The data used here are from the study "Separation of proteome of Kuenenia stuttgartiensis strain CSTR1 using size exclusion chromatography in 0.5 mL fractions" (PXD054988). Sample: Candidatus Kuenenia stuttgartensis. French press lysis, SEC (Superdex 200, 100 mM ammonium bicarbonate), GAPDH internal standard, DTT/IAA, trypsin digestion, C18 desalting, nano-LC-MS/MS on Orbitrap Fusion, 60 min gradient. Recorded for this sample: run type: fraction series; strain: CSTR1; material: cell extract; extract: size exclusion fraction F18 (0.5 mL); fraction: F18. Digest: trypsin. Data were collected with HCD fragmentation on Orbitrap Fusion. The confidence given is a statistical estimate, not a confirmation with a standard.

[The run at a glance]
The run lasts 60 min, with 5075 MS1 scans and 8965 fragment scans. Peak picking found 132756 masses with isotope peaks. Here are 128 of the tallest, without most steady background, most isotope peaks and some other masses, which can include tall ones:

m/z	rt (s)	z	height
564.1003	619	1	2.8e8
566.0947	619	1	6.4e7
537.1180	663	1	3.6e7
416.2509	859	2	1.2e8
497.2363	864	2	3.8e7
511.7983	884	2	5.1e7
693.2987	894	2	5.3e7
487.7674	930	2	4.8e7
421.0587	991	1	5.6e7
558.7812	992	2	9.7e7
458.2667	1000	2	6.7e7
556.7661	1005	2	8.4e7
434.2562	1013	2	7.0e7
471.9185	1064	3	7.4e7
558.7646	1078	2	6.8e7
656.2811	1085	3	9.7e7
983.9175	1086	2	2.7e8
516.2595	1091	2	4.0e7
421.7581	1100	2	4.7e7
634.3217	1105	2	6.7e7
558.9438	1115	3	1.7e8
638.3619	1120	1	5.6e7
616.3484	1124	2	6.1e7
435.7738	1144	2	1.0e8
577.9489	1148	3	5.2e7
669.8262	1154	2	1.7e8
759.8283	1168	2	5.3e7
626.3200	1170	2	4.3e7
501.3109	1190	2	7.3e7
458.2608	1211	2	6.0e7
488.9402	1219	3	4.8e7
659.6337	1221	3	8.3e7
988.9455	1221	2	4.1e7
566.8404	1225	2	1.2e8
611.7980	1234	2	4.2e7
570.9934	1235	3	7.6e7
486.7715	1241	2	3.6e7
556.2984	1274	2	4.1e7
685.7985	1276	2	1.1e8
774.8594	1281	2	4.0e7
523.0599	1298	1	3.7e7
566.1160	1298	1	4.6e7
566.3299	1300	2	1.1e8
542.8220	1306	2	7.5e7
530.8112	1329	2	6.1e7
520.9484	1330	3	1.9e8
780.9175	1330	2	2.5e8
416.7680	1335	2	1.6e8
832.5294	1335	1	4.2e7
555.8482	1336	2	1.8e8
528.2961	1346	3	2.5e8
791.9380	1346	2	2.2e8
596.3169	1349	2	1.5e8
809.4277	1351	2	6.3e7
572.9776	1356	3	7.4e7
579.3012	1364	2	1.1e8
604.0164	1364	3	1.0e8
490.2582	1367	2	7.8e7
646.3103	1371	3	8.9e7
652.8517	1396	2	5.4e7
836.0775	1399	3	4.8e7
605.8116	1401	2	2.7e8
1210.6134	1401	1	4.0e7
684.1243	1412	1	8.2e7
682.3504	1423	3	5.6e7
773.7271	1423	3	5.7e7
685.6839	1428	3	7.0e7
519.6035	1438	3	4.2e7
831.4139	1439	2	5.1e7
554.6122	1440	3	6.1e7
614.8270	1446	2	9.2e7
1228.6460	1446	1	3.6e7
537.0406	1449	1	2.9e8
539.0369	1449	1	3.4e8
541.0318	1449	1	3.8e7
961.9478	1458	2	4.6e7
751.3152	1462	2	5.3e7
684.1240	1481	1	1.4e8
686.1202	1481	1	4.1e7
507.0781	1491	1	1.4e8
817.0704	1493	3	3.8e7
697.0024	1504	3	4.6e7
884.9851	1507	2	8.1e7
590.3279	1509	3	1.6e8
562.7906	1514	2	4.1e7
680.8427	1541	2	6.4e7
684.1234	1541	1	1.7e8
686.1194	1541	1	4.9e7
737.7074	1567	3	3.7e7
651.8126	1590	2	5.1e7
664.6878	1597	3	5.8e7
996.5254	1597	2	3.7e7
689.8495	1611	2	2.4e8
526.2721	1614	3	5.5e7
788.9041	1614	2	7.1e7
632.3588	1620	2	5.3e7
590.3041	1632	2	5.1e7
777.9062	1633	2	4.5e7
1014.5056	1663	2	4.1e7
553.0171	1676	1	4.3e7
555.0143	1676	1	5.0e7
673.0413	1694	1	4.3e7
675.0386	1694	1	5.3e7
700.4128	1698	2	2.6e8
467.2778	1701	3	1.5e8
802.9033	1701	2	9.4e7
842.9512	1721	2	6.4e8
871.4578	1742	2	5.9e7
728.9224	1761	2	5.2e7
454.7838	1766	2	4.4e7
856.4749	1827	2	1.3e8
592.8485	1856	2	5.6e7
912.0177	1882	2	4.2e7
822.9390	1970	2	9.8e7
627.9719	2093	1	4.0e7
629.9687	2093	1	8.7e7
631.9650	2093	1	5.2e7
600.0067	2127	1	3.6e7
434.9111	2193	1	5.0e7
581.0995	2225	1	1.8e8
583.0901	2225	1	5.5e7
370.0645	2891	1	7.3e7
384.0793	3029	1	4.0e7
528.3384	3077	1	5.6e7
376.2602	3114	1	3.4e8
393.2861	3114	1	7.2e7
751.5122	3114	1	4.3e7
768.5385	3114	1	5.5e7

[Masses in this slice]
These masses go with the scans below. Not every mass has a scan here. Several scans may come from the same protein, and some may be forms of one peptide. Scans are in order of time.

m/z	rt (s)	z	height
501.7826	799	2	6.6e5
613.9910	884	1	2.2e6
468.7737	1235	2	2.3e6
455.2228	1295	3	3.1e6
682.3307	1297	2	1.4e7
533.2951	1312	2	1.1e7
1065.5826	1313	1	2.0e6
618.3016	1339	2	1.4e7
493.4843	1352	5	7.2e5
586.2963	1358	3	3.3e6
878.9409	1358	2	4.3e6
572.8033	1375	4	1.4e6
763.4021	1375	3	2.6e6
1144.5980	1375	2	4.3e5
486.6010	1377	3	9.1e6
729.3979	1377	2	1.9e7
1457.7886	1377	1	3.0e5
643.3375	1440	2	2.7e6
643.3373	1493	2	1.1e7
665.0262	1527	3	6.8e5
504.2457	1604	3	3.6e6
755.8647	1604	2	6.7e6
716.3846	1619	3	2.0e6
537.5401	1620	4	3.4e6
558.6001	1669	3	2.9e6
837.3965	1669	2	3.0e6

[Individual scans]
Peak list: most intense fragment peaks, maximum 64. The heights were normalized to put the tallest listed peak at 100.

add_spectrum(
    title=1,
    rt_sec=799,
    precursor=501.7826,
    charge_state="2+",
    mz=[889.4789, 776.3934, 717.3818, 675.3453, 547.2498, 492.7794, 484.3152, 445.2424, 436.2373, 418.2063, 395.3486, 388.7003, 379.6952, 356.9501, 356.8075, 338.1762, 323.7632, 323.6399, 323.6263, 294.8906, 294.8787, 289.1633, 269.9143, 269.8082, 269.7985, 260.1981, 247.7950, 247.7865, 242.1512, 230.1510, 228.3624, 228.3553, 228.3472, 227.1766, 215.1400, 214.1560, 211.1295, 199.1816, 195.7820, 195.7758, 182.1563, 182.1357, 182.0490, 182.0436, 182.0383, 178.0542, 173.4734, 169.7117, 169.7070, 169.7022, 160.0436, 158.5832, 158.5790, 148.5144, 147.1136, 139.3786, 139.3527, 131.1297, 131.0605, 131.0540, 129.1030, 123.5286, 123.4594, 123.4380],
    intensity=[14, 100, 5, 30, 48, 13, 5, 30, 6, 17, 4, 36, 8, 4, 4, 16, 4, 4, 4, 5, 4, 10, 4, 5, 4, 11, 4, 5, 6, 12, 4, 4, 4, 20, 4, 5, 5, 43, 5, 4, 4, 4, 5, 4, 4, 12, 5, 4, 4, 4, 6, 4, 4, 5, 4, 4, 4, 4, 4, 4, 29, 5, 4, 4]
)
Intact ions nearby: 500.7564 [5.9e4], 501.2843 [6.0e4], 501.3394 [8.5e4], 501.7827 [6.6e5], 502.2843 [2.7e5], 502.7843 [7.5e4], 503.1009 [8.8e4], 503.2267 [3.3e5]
Top candidate: ILTKEEGGR, probability 99%
Source protein: Elongation factor Tu (tufA, Q1Q123, Kuenenia stuttgartiensis)
Fragment matches: a2 199.1816, internal-LT 215.1400, b2 227.1766, internal-TK 230.1510, y3 289.1633, y6++ 338.1762, y7-H2O++ 379.6952, y7++ 388.7003, y4 418.2063, y8-H2O++ 436.2373, y8++ 445.2424, precursor-H2O++ 492.7794, y5 547.2498, y6 675.3453, y7 776.3934, y8 889.4789

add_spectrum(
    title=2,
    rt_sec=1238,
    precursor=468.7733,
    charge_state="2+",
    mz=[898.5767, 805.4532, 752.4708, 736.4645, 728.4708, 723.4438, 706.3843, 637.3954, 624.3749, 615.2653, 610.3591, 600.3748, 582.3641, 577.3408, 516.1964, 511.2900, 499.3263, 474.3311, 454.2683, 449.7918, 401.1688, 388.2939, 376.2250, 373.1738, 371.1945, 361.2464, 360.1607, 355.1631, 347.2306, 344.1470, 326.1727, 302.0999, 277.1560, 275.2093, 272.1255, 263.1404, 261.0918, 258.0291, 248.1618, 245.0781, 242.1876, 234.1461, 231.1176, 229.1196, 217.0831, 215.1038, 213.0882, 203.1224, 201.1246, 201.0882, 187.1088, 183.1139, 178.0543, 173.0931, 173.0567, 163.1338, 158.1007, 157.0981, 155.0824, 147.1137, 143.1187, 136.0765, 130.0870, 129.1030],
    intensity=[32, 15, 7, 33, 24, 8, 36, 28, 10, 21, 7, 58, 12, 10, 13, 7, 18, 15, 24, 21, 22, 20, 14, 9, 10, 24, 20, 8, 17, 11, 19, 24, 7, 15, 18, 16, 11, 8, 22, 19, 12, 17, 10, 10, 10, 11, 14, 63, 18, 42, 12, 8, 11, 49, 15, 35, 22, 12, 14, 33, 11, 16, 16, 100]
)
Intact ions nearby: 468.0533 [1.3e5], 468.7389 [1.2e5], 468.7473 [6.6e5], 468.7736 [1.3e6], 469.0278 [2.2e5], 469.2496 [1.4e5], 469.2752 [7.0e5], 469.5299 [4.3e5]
Top candidate: AEVYILTK, probability 99%
Source protein: Elongation factor Tu (tufA, Q1Q123, Kuenenia stuttgartiensis)
Fragment matches: y1-H2O 129.1030, y1-NH3 130.0870, imm. Y 136.0765, y1 147.1137, a2 173.0931, b2 201.0882, y2 248.1618, y3 361.2464, internal-VYI 376.2250, y4 474.3311, y5 637.3954, y6 736.4645

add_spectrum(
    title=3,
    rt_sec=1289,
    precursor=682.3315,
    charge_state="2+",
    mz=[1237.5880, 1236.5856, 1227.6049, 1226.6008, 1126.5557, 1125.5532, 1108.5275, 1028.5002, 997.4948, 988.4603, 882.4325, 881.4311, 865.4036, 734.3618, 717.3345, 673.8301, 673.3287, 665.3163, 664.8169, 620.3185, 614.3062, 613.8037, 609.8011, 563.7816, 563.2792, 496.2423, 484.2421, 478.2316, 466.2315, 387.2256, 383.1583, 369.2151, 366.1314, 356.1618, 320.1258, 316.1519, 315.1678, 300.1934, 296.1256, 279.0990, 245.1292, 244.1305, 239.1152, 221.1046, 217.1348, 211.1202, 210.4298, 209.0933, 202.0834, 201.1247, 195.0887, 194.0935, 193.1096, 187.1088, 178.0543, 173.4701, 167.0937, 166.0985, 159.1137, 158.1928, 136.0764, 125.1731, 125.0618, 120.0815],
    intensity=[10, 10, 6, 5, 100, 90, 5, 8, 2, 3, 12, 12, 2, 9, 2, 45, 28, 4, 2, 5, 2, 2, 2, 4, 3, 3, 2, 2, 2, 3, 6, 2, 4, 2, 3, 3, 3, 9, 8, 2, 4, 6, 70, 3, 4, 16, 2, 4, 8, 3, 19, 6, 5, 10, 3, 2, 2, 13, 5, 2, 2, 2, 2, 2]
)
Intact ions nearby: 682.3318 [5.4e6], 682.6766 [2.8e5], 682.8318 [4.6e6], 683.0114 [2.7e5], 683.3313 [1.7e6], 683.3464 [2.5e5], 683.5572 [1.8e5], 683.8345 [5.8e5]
Top candidate: HTPFFNGYRPQ, probability 99%
Source protein: Elongation factor Tu (tufA, Q1Q123, Kuenenia stuttgartiensis)
Fragment matches: imm. F 120.0815, imm. Y 136.0764, a2 211.1202, internal-PF-CO 217.1348, b2-H2O 221.1046, b2 239.1152, y2 244.1305, internal-PF 245.1292, y9++ 563.2792, y9++ 13C 563.7816, y10++ 613.8037, y10++ 13C 614.3062, y5 620.3185, precursor-H2O++ 673.3287, precursor-H2O++ 13C 673.8301, y6-NH3 717.3345, y6 734.3618, y7 881.4311, y7 13C 882.4325, y8 1028.5002, y9-NH3 1108.5275, y9 1125.5532, y9 13C 1126.5557, y10 1226.6008, y10 13C 1227.6049

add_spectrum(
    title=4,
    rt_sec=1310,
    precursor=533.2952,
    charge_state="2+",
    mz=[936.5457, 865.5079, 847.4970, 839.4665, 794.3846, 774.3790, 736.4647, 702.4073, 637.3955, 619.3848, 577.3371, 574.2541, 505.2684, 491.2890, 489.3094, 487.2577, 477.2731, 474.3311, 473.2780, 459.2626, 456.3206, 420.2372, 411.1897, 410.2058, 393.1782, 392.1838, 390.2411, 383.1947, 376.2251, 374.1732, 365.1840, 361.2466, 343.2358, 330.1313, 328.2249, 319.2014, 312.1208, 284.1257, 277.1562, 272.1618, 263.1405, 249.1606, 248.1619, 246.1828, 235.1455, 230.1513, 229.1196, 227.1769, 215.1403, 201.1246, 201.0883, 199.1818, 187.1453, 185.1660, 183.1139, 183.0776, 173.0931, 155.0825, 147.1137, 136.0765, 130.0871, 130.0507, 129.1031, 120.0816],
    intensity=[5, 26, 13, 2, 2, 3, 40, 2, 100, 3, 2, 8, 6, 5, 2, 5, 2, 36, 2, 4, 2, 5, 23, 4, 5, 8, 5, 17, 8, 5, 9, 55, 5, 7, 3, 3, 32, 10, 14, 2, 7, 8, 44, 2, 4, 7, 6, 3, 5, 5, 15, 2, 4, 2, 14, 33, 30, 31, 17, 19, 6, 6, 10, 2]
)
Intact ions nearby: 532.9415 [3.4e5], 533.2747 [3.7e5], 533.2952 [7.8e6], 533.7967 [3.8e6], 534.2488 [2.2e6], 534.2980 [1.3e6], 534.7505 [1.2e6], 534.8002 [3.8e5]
Compared with scan 2, the neutral mass is about 129.04 Da heavier. The peaks in common include that scan's y1, y2, y3, y4, y5 and y6. Shifted by that mass: that scan's b2 to 330.1313 (b3 here).
Top candidate: EAEVYILTK, probability 99%
Source protein: Elongation factor Tu (tufA, Q1Q123, Kuenenia stuttgartiensis)
Fragment matches: y1-H2O 129.1031, y1-NH3 130.0871, imm. Y 136.0765, y1 147.1137, a2 173.0931, b2-H2O 183.0776, internal-LT-CO 187.1453, internal-IL-CO 199.1818, b2 201.0883, internal-EV-CO 201.1246, internal-LT 215.1403, internal-IL 227.1769, internal-EV 229.1196, y2-H2O 230.1513, internal-VY-CO 235.1455, y2 248.1619, internal-YI-CO 249.1606, internal-VY 263.1405, internal-YI 277.1562, b3-H2O 312.1208, y5++ 319.2014, internal-ILT 328.2249, b3 330.1313, y3-H2O 343.2358, y3 361.2466, internal-EVY-H2O 374.1732, internal-VYI 376.2251, internal-YIL 390.2411, internal-EVY 392.1838, b4-H2O 411.1897, y4-H2O 456.3206, y4 474.3311, internal-VYIL 489.3094, internal-YILT 491.2890, internal-EVYI 505.2684, b5-H2O 574.2541, y5-H2O 619.3848, y5 637.3955, y6 736.4647, y7-H2O 847.4970, y7 865.5079, y8 936.5457

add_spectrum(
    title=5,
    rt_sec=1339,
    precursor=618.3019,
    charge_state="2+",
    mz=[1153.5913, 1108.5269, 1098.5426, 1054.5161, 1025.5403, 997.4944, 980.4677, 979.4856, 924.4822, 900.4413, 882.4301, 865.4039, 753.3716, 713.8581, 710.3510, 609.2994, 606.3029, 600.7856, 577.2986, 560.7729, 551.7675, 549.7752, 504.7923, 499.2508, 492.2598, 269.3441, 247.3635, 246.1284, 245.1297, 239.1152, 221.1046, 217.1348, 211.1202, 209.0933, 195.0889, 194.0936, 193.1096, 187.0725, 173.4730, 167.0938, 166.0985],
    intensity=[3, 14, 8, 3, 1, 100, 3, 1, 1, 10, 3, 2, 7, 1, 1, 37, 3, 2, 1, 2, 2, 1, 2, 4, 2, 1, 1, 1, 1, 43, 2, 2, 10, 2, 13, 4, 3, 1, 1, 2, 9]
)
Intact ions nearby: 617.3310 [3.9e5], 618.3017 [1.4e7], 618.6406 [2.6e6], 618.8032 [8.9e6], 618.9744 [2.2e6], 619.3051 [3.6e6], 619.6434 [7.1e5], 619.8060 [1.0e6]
Against scan 3, this peptide measures about 128.06 Da lighter. The peaks in common include scan 3's b2. Moved by the same mass: scan 3's y5 to 492.2598 (y4 here), y6 to 606.3029 (y5 here), y7 to 753.3716 (y6 here), y8 to 900.4413 (y7 here), y9 to 997.4944 (y8 here).
Top candidate: HTPFFNGYRP, probability 99%
Source protein: Elongation factor Tu (tufA, Q1Q123, Kuenenia stuttgartiensis)
Fragment matches: a2 211.1202, internal-PF-CO 217.1348, b2-H2O 221.1046, b2 239.1152, internal-PF 245.1297, y4 492.2598, y8++ 499.2508, y9++ 549.7752, b9-H2O++ 551.7675, b9++ 560.7729, y5 606.3029, precursor-H2O++ 609.2994, y6 753.3716, y7 900.4413, y8-NH3 980.4677, y8 997.4944, y9 1098.5426

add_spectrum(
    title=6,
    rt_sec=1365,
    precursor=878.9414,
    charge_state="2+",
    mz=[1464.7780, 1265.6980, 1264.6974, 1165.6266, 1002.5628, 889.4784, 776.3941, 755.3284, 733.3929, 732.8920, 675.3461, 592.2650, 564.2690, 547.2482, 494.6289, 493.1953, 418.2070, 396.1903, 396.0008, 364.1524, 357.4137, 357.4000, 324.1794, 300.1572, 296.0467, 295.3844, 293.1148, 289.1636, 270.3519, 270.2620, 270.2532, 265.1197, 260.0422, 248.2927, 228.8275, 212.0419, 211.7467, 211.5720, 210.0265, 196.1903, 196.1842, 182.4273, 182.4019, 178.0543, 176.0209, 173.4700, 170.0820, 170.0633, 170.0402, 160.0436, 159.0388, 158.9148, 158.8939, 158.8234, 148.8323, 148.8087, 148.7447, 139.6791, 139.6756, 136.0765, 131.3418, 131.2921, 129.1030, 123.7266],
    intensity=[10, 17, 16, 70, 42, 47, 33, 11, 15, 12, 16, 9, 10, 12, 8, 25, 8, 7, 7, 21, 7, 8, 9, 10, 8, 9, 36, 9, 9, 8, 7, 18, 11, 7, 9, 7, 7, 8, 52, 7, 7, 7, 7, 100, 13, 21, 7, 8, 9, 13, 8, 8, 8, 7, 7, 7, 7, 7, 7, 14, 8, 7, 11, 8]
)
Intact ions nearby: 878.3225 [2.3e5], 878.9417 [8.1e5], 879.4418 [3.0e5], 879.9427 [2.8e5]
Against scan 1, the neutral mass is about 754.32 Da heavier. Shared peaks include that scan's y3, y4, y5, y6, y7 and y8.
Top candidate: YEAEVYILTKEEGGR, probability 99%
Source protein: Elongation factor Tu (tufA, Q1Q123, Kuenenia stuttgartiensis)
Fragment matches: imm. Y 136.0765, a2 265.1197, y3 289.1636, b2 293.1148, internal-AEV 300.1572, b3 364.1524, y4 418.2070, b4 493.1953, y5 547.2482, a5 564.2690, b5 592.2650, y6 675.3461, y13++ 732.8920, y13++ 13C 733.3929, b6 755.3284, y7 776.3941, y8 889.4784, y9 1002.5628, y10 1165.6266, y11 1264.6974, y11 13C 1265.6980, y13 1464.7780

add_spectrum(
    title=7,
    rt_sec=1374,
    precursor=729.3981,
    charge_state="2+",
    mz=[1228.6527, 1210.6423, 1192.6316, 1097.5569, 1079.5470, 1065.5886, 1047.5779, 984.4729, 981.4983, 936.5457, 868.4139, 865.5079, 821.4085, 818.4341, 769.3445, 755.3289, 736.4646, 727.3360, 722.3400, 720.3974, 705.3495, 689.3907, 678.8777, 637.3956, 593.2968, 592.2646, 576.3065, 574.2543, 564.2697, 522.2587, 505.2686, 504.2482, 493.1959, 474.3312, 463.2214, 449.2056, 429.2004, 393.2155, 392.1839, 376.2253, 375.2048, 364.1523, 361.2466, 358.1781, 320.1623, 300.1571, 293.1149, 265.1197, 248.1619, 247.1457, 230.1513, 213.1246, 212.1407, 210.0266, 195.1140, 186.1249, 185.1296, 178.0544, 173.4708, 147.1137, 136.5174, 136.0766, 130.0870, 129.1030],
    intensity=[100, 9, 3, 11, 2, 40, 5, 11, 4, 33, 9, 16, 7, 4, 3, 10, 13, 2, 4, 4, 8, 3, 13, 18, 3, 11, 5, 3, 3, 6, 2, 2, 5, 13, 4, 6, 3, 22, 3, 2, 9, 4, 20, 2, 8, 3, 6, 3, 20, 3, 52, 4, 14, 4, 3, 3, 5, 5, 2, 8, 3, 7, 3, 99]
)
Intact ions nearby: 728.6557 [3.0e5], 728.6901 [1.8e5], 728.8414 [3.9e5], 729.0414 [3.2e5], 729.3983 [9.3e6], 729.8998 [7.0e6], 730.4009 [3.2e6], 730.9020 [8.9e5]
Relative to scan 4, the neutral mass is about 392.21 Da heavier. Recurring here: that scan's y1, y2, y3, y4, y5, y6, y7 and y8. Moved by the same mass: scan 4's b2 to 593.2968 (b5 here), b3 to 722.3400 (b6 here).
Top candidate: TKYEAEVYILTK, probability 99%
Source protein: Elongation factor Tu (tufA, Q1Q123, Kuenenia stuttgartiensis)
Fragment matches: y1-H2O 129.1030, y1-NH3 130.0870, imm. Y 136.0766, y1 147.1137, b2-H2O 212.1407, b2-NH3 213.1246, b2 230.1513, y2 248.1619, internal-YE-CO 265.1197, internal-YE 293.1149, internal-AEV 300.1571, y3 361.2466, internal-YEA 364.1523, b3-H2O 375.2048, internal-VYI 376.2253, internal-EVY 392.1839, b3 393.2155, internal-EAEV 429.2004, internal-AEVY 463.2214, y4 474.3312, internal-YEAE 493.1959, b4-H2O 504.2482, internal-EVYI 505.2686, b4 522.2587, b5 593.2968, y5 637.3956, y11++ 678.8777, precursor-H2O++ 720.3974, b6 722.3400, y6 736.4646, b7 821.4085, y7 865.5079, y8 936.5457, b8 984.4729, y9-H2O 1047.5779, y9 1065.5886, b9-H2O 1079.5470, b9 1097.5569, b10-H2O 1192.6316, b10 1210.6423, y10 1228.6527

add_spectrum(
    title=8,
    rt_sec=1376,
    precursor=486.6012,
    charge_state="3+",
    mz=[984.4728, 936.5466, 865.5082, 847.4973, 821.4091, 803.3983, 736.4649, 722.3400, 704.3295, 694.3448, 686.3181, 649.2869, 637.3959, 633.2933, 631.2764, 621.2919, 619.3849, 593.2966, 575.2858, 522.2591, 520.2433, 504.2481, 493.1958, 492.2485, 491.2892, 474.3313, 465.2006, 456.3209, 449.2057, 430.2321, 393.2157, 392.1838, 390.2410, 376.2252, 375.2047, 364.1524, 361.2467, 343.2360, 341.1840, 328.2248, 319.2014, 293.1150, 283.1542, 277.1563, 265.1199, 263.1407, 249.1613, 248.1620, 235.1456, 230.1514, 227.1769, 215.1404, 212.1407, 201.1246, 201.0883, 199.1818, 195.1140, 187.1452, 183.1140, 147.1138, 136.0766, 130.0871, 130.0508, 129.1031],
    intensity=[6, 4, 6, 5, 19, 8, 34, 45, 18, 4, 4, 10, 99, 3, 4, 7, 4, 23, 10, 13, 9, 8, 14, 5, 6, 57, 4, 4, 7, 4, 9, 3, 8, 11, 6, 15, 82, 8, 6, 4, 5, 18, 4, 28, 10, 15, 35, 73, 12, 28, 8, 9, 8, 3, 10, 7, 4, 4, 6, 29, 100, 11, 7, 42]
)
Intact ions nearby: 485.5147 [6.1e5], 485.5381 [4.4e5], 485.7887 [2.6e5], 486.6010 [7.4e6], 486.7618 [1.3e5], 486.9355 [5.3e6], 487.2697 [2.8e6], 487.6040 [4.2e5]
Same neutral mass as scan 7, at another charge and at about the same time. The peaks in common include that scan's y1, y2, y3, y4, y5, y6, y7 and y8.
Top candidate: TKYEAEVYILTK, probability 99%
Source protein: Elongation factor Tu (tufA, Q1Q123, Kuenenia stuttgartiensis)
Fragment matches: y1-H2O 129.1031, y1-NH3 130.0871, imm. Y 136.0766, y1 147.1138, internal-LT-CO 187.1452, internal-IL-CO 199.1818, internal-EA 201.0883, b2-H2O 212.1407, internal-LT 215.1404, internal-IL 227.1769, b2 230.1514, internal-VY-CO 235.1456, y2 248.1620, internal-YI-CO 249.1613, internal-VY 263.1407, internal-YE-CO 265.1199, internal-YI 277.1563, internal-YE 293.1150, y5++ 319.2014, internal-ILT 328.2248, y3-H2O 343.2360, y3 361.2467, internal-YEA 364.1524, b3-H2O 375.2047, internal-VYI 376.2252, internal-YIL 390.2410, internal-EVY 392.1838, b3 393.2157, y4-H2O 456.3209, y4 474.3313, internal-YILT 491.2892, internal-KYEA 492.2485, internal-YEAE 493.1958, b4-H2O 504.2481, b4 522.2591, b5-H2O 575.2858, b5 593.2966, y5-H2O 619.3849, y5 637.3959, a6 694.3448, b6-H2O 704.3295, b6 722.3400, y6 736.4649, b7-H2O 803.3983, b7 821.4091, y7-H2O 847.4973, y7 865.5082, y8 936.5466, b8 984.4728

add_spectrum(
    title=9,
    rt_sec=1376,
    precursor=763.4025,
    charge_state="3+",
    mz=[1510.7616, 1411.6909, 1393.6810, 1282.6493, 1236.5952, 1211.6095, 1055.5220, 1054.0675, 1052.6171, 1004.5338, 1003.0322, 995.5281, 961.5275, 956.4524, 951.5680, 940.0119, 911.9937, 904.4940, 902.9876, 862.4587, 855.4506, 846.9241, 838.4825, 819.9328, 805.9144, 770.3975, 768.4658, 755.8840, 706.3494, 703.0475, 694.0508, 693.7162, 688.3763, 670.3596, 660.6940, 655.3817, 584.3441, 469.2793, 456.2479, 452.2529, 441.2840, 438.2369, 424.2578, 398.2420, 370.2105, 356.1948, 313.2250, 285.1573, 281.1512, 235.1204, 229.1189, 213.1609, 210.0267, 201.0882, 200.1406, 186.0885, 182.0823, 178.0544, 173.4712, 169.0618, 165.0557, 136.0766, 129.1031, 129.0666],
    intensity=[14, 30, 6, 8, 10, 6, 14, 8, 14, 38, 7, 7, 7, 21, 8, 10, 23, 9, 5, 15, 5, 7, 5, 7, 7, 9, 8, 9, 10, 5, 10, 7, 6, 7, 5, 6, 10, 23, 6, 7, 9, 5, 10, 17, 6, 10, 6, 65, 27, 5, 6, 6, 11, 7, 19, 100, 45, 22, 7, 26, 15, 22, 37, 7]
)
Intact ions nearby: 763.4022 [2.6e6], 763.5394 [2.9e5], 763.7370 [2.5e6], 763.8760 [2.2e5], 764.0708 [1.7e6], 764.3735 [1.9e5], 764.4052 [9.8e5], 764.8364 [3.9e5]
Top candidate: GQVLAKPGSITPHTKYEAEVY, probability 99%
Source protein: Elongation factor Tu (tufA, Q1Q123, Kuenenia stuttgartiensis)
Fragment matches: imm. Y 136.0766, b2-NH3 169.0618, y1 182.0823, b2 186.0885, internal-AK 200.1406, internal-EA 201.0882, internal-VL 213.1609, internal-EV 229.1189, internal-PH 235.1204, y2 281.1512, b3 285.1573, internal-LAK 313.2250, internal-KPGS 370.2105, b4 398.2420, a5 441.2840, b5-NH3 452.2529, internal-PGSIT 456.2479, b5 469.2793, b9 838.4825, b17++ 904.4940, b18++ 940.0119, b10 951.5680, b19-H2O++ 995.5281, b19++ 1004.5338, b11 1052.6171, b20++ 1054.0675, y10 1236.5952

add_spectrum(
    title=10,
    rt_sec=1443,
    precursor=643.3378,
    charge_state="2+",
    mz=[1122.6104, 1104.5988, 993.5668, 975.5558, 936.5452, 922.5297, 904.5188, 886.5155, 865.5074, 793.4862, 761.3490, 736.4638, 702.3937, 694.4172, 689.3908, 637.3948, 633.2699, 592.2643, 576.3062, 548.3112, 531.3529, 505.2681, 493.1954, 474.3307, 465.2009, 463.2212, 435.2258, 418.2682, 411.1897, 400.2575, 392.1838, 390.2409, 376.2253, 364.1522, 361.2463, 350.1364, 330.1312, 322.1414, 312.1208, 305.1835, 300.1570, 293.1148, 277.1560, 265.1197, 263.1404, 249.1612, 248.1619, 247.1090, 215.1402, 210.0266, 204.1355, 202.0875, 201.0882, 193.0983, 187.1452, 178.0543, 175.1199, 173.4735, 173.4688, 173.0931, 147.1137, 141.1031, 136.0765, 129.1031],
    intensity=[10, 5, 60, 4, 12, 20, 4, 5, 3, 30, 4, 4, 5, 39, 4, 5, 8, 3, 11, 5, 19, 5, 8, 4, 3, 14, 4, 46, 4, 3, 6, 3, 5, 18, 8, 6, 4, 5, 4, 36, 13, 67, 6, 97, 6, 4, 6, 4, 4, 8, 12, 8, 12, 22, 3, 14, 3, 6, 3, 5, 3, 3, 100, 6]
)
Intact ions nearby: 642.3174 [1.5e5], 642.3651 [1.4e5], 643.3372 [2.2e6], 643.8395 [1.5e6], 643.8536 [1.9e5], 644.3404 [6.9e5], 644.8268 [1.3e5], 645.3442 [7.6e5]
Top candidate: unassigned

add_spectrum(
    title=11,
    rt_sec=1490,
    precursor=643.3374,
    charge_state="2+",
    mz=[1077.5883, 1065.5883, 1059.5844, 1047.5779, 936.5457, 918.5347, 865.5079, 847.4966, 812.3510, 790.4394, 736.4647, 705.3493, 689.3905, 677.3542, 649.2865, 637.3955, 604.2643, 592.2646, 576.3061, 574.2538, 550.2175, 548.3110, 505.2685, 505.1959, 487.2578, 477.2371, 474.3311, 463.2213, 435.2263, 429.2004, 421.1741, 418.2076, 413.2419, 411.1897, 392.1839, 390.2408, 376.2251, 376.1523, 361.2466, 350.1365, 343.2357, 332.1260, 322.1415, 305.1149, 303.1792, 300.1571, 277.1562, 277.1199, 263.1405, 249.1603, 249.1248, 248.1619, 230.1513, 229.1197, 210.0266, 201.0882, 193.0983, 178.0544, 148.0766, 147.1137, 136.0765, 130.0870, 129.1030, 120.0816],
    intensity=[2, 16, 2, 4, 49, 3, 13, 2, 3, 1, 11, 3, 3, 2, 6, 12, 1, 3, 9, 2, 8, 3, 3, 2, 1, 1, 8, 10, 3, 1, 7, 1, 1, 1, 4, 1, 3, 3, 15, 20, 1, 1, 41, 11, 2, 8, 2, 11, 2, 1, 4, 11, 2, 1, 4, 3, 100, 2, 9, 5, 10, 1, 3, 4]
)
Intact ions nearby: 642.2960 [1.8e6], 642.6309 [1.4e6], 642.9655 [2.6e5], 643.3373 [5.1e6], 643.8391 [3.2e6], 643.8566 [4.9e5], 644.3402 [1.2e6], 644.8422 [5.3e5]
Compared with scan 7, this peptide measures about 172.12 Da lighter. The peaks in common include that scan's y2, y3, y4, y5, y6, y7, y8 and y9. Shifted by that mass: that scan's b4 to 350.1365 (b2 here), b5 to 421.1741 (b3 here), b6 to 550.2175 (b4 here), b7 to 649.2865 (b5 here), b8 to 812.3510 (b6 here).
Top candidate: (cam)-YEAEVYILTK, probability 75%
Source protein: Elongation factor Tu (tufA, Q1Q123, Kuenenia stuttgartiensis), if the peptide is right
Fragment matches: y1-H2O 129.1030, y1-NH3 130.0870, imm. Y 136.0765, y1 147.1137, a1 193.0983, internal-EA 201.0882, internal-EV 229.1197, y2-H2O 230.1513, y2 248.1619, internal-YI-CO 249.1603, internal-VY 263.1405, internal-YI 277.1562, internal-AEV 300.1571, a2 322.1415, b2-H2O 332.1260, y3-H2O 343.2357, b2 350.1365, y3 361.2466, internal-VYI 376.2251, internal-YIL 390.2408, internal-EVY 392.1839, b3 421.1741, internal-EAEV 429.2004, internal-AEVY 463.2213, y4 474.3311, internal-EVYI 505.2685, b4 550.2175, y5 637.3955, b5 649.2865, y6 736.4647, b6 812.3510, y7-H2O 847.4966, y7 865.5079, y8-H2O 918.5347, y8 936.5457, y9-H2O 1047.5779, y9 1065.5883

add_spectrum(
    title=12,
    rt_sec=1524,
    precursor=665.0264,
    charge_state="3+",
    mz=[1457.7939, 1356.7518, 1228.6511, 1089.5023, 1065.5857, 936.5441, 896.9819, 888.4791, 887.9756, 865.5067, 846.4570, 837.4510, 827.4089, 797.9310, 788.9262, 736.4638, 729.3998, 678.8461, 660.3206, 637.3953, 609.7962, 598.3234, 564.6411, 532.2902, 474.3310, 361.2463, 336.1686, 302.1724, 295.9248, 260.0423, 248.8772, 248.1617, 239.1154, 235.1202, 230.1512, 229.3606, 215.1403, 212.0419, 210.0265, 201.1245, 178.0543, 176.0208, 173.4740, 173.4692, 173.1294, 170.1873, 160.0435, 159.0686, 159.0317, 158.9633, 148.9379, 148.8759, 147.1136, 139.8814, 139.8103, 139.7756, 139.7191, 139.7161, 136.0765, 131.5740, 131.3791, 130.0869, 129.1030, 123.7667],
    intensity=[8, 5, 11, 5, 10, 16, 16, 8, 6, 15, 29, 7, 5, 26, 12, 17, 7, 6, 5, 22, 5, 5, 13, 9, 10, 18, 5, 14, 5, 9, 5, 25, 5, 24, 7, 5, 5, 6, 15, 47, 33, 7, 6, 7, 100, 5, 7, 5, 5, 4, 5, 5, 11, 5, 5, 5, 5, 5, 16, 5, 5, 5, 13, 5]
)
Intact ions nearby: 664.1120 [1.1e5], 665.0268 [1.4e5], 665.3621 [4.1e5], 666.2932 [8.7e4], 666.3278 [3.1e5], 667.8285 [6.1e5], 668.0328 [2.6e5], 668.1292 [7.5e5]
Compared with scan 8, this peptide measures about 535.28 Da heavier. Shared peaks include that scan's y1, y2, y3, y4, y5, y6, y7 and y8.
Top candidate: SITPHTKYEAEVYILTK, probability 99%
Source protein: Elongation factor Tu (tufA, Q1Q123, Kuenenia stuttgartiensis)
Fragment matches: y1-H2O 129.1030, y1-NH3 130.0869, imm. Y 136.0765, y1 147.1136, a2 173.1294, b2 201.1245, internal-IT 215.1403, y2-H2O 230.1512, internal-PH 235.1202, internal-HT 239.1154, y2 248.1617, b3 302.1724, internal-TPH 336.1686, y3 361.2463, y4 474.3310, y14+++ 564.6411, y15+++ 598.3234, y5 637.3953, b12++ 678.8461, y12++ 729.3998, y6 736.4638, y13-H2O++ 788.9262, y13++ 797.9310, y14-H2O++ 837.4510, y14++ 846.4570, y7 865.5067, y15-H2O++ 887.9756, y15-H2O++ 13C 888.4791, y15++ 896.9819, y8 936.5441, y9 1065.5857, y10 1228.6511, y11 1356.7518, y12 1457.7939

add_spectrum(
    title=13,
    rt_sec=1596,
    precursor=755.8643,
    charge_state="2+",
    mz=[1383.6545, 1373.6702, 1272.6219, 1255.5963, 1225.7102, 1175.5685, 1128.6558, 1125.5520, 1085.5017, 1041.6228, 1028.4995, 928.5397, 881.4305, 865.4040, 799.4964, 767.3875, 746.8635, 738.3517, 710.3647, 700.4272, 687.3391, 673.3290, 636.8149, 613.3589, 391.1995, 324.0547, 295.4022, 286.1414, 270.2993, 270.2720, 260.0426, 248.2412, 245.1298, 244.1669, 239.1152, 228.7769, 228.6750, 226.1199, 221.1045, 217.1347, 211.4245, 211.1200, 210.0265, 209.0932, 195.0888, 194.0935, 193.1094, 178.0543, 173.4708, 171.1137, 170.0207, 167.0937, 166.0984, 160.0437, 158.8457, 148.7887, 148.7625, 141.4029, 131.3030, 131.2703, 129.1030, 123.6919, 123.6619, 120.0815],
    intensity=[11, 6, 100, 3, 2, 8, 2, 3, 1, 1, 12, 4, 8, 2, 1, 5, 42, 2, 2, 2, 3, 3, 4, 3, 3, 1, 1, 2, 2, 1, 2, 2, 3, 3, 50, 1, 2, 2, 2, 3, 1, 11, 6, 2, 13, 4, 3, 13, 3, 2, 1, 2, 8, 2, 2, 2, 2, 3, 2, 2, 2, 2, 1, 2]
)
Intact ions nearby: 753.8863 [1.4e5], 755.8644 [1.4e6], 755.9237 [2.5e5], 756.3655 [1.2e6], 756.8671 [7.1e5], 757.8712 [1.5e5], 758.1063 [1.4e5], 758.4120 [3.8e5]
Compared with scan 3, this peptide measures about 147.07 Da heavier. Shared peaks include that scan's b2. Shifted by that mass: scan 3's y2 to 391.1995 (y3 here), y5 to 767.3875 (y6 here), y6 to 881.4305 (y7 here), y7 to 1028.4995 (y8 here), y8 to 1175.5685 (y9 here).
Top candidate: HTPFFNGYRPQF, probability 99%
Source protein: Elongation factor Tu (tufA, Q1Q123, Kuenenia stuttgartiensis)
Fragment matches: imm. F 120.0815, a2 211.1200, internal-PF-CO 217.1347, b2-H2O 221.1045, internal-PQ 226.1199, b2 239.1152, internal-PF 245.1298, y3 391.1995, y10++ 636.8149, b11++ 673.3290, y11++ 687.3391, y5 710.3647, precursor-H2O++ 746.8635, y6 767.3875, y7 881.4305, y8 1028.4995, y9 1175.5685, y10-NH3 1255.5963, y10 1272.6219, y11 1373.6702

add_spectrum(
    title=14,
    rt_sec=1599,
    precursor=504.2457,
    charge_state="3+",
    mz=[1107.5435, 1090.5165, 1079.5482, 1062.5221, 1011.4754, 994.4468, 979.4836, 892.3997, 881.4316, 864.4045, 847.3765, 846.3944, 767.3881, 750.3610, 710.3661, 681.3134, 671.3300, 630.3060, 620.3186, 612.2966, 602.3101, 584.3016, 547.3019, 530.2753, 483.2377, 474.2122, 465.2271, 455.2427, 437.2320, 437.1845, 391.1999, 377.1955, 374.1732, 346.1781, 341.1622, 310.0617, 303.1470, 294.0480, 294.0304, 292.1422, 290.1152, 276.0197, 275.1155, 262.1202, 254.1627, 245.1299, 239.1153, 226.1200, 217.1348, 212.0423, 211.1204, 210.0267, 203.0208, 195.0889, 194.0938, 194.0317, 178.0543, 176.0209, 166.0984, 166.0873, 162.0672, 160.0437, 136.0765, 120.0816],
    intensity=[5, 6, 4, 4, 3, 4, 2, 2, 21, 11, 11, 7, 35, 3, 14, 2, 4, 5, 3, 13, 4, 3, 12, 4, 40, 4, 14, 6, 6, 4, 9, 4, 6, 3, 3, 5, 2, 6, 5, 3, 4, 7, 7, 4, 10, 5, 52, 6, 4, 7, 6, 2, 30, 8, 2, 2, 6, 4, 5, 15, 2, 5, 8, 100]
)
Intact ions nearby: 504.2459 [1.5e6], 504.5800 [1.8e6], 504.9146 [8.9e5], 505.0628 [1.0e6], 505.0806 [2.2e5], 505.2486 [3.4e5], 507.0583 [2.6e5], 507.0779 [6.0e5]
The same neutral mass as scan 13, in a different charge state and at about the same time. The peaks in common include scan 13's b2, y3, y5, y6 and y7.
Top candidate: HTPFFNGYRPQF, probability 99%
Source protein: Elongation factor Tu (tufA, Q1Q123, Kuenenia stuttgartiensis)
Fragment matches: imm. F 120.0816, imm. Y 136.0765, y1 166.0873, a2 211.1204, internal-PF-CO 217.1348, internal-PQ 226.1200, b2 239.1153, internal-PF 245.1299, internal-RP 254.1627, internal-FN 262.1202, internal-TPF 346.1781, y3-NH3 374.1732, internal-GYR 377.1955, y3 391.1999, a4 455.2427, b4-H2O 465.2271, b8-NH3++ 474.2122, b4 483.2377, y4-NH3 530.2753, y4 547.3019, a5 602.3101, b5-H2O 612.2966, b5 630.3060, y5 710.3661, y6-NH3 750.3610, y6 767.3881, y7-NH3 864.4045, y7 881.4316, y8-NH3 1011.4754

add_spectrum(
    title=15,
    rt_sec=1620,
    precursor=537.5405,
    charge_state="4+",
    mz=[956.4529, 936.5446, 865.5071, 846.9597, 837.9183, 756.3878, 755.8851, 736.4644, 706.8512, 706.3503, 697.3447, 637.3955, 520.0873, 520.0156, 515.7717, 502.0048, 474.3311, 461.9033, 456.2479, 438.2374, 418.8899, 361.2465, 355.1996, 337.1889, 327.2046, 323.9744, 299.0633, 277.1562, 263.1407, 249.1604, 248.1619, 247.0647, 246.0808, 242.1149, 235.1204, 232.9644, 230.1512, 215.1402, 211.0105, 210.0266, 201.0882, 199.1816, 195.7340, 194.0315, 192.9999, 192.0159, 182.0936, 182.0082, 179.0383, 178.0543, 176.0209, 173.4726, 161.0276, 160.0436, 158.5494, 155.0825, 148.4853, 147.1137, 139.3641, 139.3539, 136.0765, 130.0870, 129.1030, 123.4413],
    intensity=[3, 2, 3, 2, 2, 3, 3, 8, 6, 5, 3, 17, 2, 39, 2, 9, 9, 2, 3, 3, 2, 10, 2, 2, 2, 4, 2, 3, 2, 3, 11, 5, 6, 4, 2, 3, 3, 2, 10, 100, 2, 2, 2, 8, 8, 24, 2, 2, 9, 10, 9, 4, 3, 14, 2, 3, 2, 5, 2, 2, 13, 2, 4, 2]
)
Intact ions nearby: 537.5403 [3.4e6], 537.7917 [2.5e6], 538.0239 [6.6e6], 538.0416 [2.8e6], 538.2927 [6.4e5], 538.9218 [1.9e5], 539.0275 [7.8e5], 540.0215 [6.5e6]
Against scan 12, the neutral mass is about 154.08 Da heavier. Shared peaks include scan 12's y1, y2, y3, y4, y5, y6, y7 and y8. Shifted by that mass, divided by the ion's charge: scan 12's b2 to 355.1996 (b4 here), b3 to 456.2479 (b5 here), b12++ to 755.8851 (b14++ here).
Top candidate: PGSITPHTKYEAEVYILTK, probability 99%
Source protein: Elongation factor Tu (tufA, Q1Q123, Kuenenia stuttgartiensis)
Fragment matches: y1-H2O 129.1030, y1-NH3 130.0870, imm. Y 136.0765, y1 147.1137, b2 155.0825, y2-H2O 230.1512, b3 242.1149, y2 248.1619, a4 327.2046, b4-H2O 337.1889, b4 355.1996, y3 361.2465, b5-H2O 438.2374, b5 456.2479, y4 474.3311, y5 637.3955, b13-H2O++ 697.3447, b13++ 706.3503, b13++ 13C 706.8512, y6 736.4644, b14++ 755.8851, b14++ 13C 756.3878, y7 865.5071, y8 936.5446

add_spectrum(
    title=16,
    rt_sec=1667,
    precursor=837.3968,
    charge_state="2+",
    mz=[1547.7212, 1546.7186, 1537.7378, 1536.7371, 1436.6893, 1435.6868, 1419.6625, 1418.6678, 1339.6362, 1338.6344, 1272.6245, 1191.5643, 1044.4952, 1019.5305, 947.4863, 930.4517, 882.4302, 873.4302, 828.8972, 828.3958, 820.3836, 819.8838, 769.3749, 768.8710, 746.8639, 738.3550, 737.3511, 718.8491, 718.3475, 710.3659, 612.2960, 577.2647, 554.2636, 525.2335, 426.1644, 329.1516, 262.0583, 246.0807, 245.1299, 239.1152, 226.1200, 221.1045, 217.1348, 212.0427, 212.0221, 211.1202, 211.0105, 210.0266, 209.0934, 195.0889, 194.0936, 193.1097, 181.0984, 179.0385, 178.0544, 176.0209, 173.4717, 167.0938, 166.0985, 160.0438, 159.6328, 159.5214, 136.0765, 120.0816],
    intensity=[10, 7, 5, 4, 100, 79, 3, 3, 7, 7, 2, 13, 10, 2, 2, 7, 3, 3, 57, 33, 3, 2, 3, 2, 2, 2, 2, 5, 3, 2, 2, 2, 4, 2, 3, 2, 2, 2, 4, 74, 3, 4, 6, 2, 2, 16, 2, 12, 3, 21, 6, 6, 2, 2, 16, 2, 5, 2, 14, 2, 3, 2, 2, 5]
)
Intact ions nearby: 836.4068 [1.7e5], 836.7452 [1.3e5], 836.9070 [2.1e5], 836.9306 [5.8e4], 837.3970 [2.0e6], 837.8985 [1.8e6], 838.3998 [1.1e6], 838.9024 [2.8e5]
Relative to scan 14, this peptide measures about 163.06 Da heavier. Recurring here: scan 14's b2. Shifted by that mass: scan 14's y1 to 329.1516 (y2 here), y3 to 554.2636 (y4 here), y4 to 710.3659 (y5 here), y5 to 873.4302 (y6 here), y6 to 930.4517 (y7 here).
Top candidate: HTPFFNGYRPQFY, probability 99%
Source protein: Elongation factor Tu (tufA, Q1Q123, Kuenenia stuttgartiensis)
Fragment matches: imm. F 120.0816, imm. Y 136.0765, a2 211.1202, internal-PF-CO 217.1348, b2-H2O 221.1045, internal-PQ 226.1200, b2 239.1152, internal-PF 245.1299, y2 329.1516, y4 554.2636, b5-H2O 612.2960, y5 710.3659, y11++ 718.3475, y11++ 13C 718.8491, b12-NH3++ 738.3550, b12++ 746.8639, y12++ 768.8710, y12++ 13C 769.3749, precursor-H2O++ 828.3958, precursor-H2O++ 13C 828.8972, y6 873.4302, y7 930.4517, y8 1044.4952, y9 1191.5643, y10 1338.6344, y10 13C 1339.6362, y11-NH3 1418.6678, y11-NH3 13C 1419.6625, y11 1435.6868, y11 13C 1436.6893, y12 1536.7371, y12 13C 1537.7378

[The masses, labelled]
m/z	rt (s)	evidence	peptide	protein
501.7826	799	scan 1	ILTKEEGGR	tufA
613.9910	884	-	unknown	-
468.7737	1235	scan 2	AEVYILTK	tufA
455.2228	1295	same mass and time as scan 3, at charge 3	HTPFFNGYRPQ	tufA
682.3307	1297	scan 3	HTPFFNGYRPQ	tufA
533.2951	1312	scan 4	EAEVYILTK	tufA
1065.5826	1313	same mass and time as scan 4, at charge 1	EAEVYILTK	tufA
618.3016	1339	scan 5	HTPFFNGYRP	tufA
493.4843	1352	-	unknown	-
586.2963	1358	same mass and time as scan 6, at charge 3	YEAEVYILTKEEGGR	tufA
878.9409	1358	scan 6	YEAEVYILTKEEGGR	tufA
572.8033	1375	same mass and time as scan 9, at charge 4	GQVLAKPGSITPHTKYEAEVY	tufA
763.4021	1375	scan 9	GQVLAKPGSITPHTKYEAEVY	tufA
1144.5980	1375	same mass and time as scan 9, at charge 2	GQVLAKPGSITPHTKYEAEVY	tufA
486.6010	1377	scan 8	TKYEAEVYILTK	tufA
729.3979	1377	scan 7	TKYEAEVYILTK	tufA
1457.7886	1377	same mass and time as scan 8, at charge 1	TKYEAEVYILTK	tufA
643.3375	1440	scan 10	unknown	-
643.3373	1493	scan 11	(cam)-YEAEVYILTK (uncertain)	tufA, if the peptide is right
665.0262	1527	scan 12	SITPHTKYEAEVYILTK	tufA
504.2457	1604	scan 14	HTPFFNGYRPQF	tufA
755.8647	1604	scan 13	HTPFFNGYRPQF	tufA
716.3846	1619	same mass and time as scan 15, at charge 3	PGSITPHTKYEAEVYILTK	tufA
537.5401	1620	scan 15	PGSITPHTKYEAEVYILTK	tufA
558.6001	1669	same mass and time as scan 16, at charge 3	HTPFFNGYRPQFY	tufA
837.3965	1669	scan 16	HTPFFNGYRPQFY	tufA

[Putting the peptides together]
- Scans 1, 2, 3, 4, 5, 6, 7, 8, 9, 12, 13, 14, 15 and 16: 12 peptides of Elongation factor Tu (tufA, Q1Q123, Kuenenia stuttgartiensis). These scans cover residues 296-338 of its 400 residues. Scan 11 may belong here too.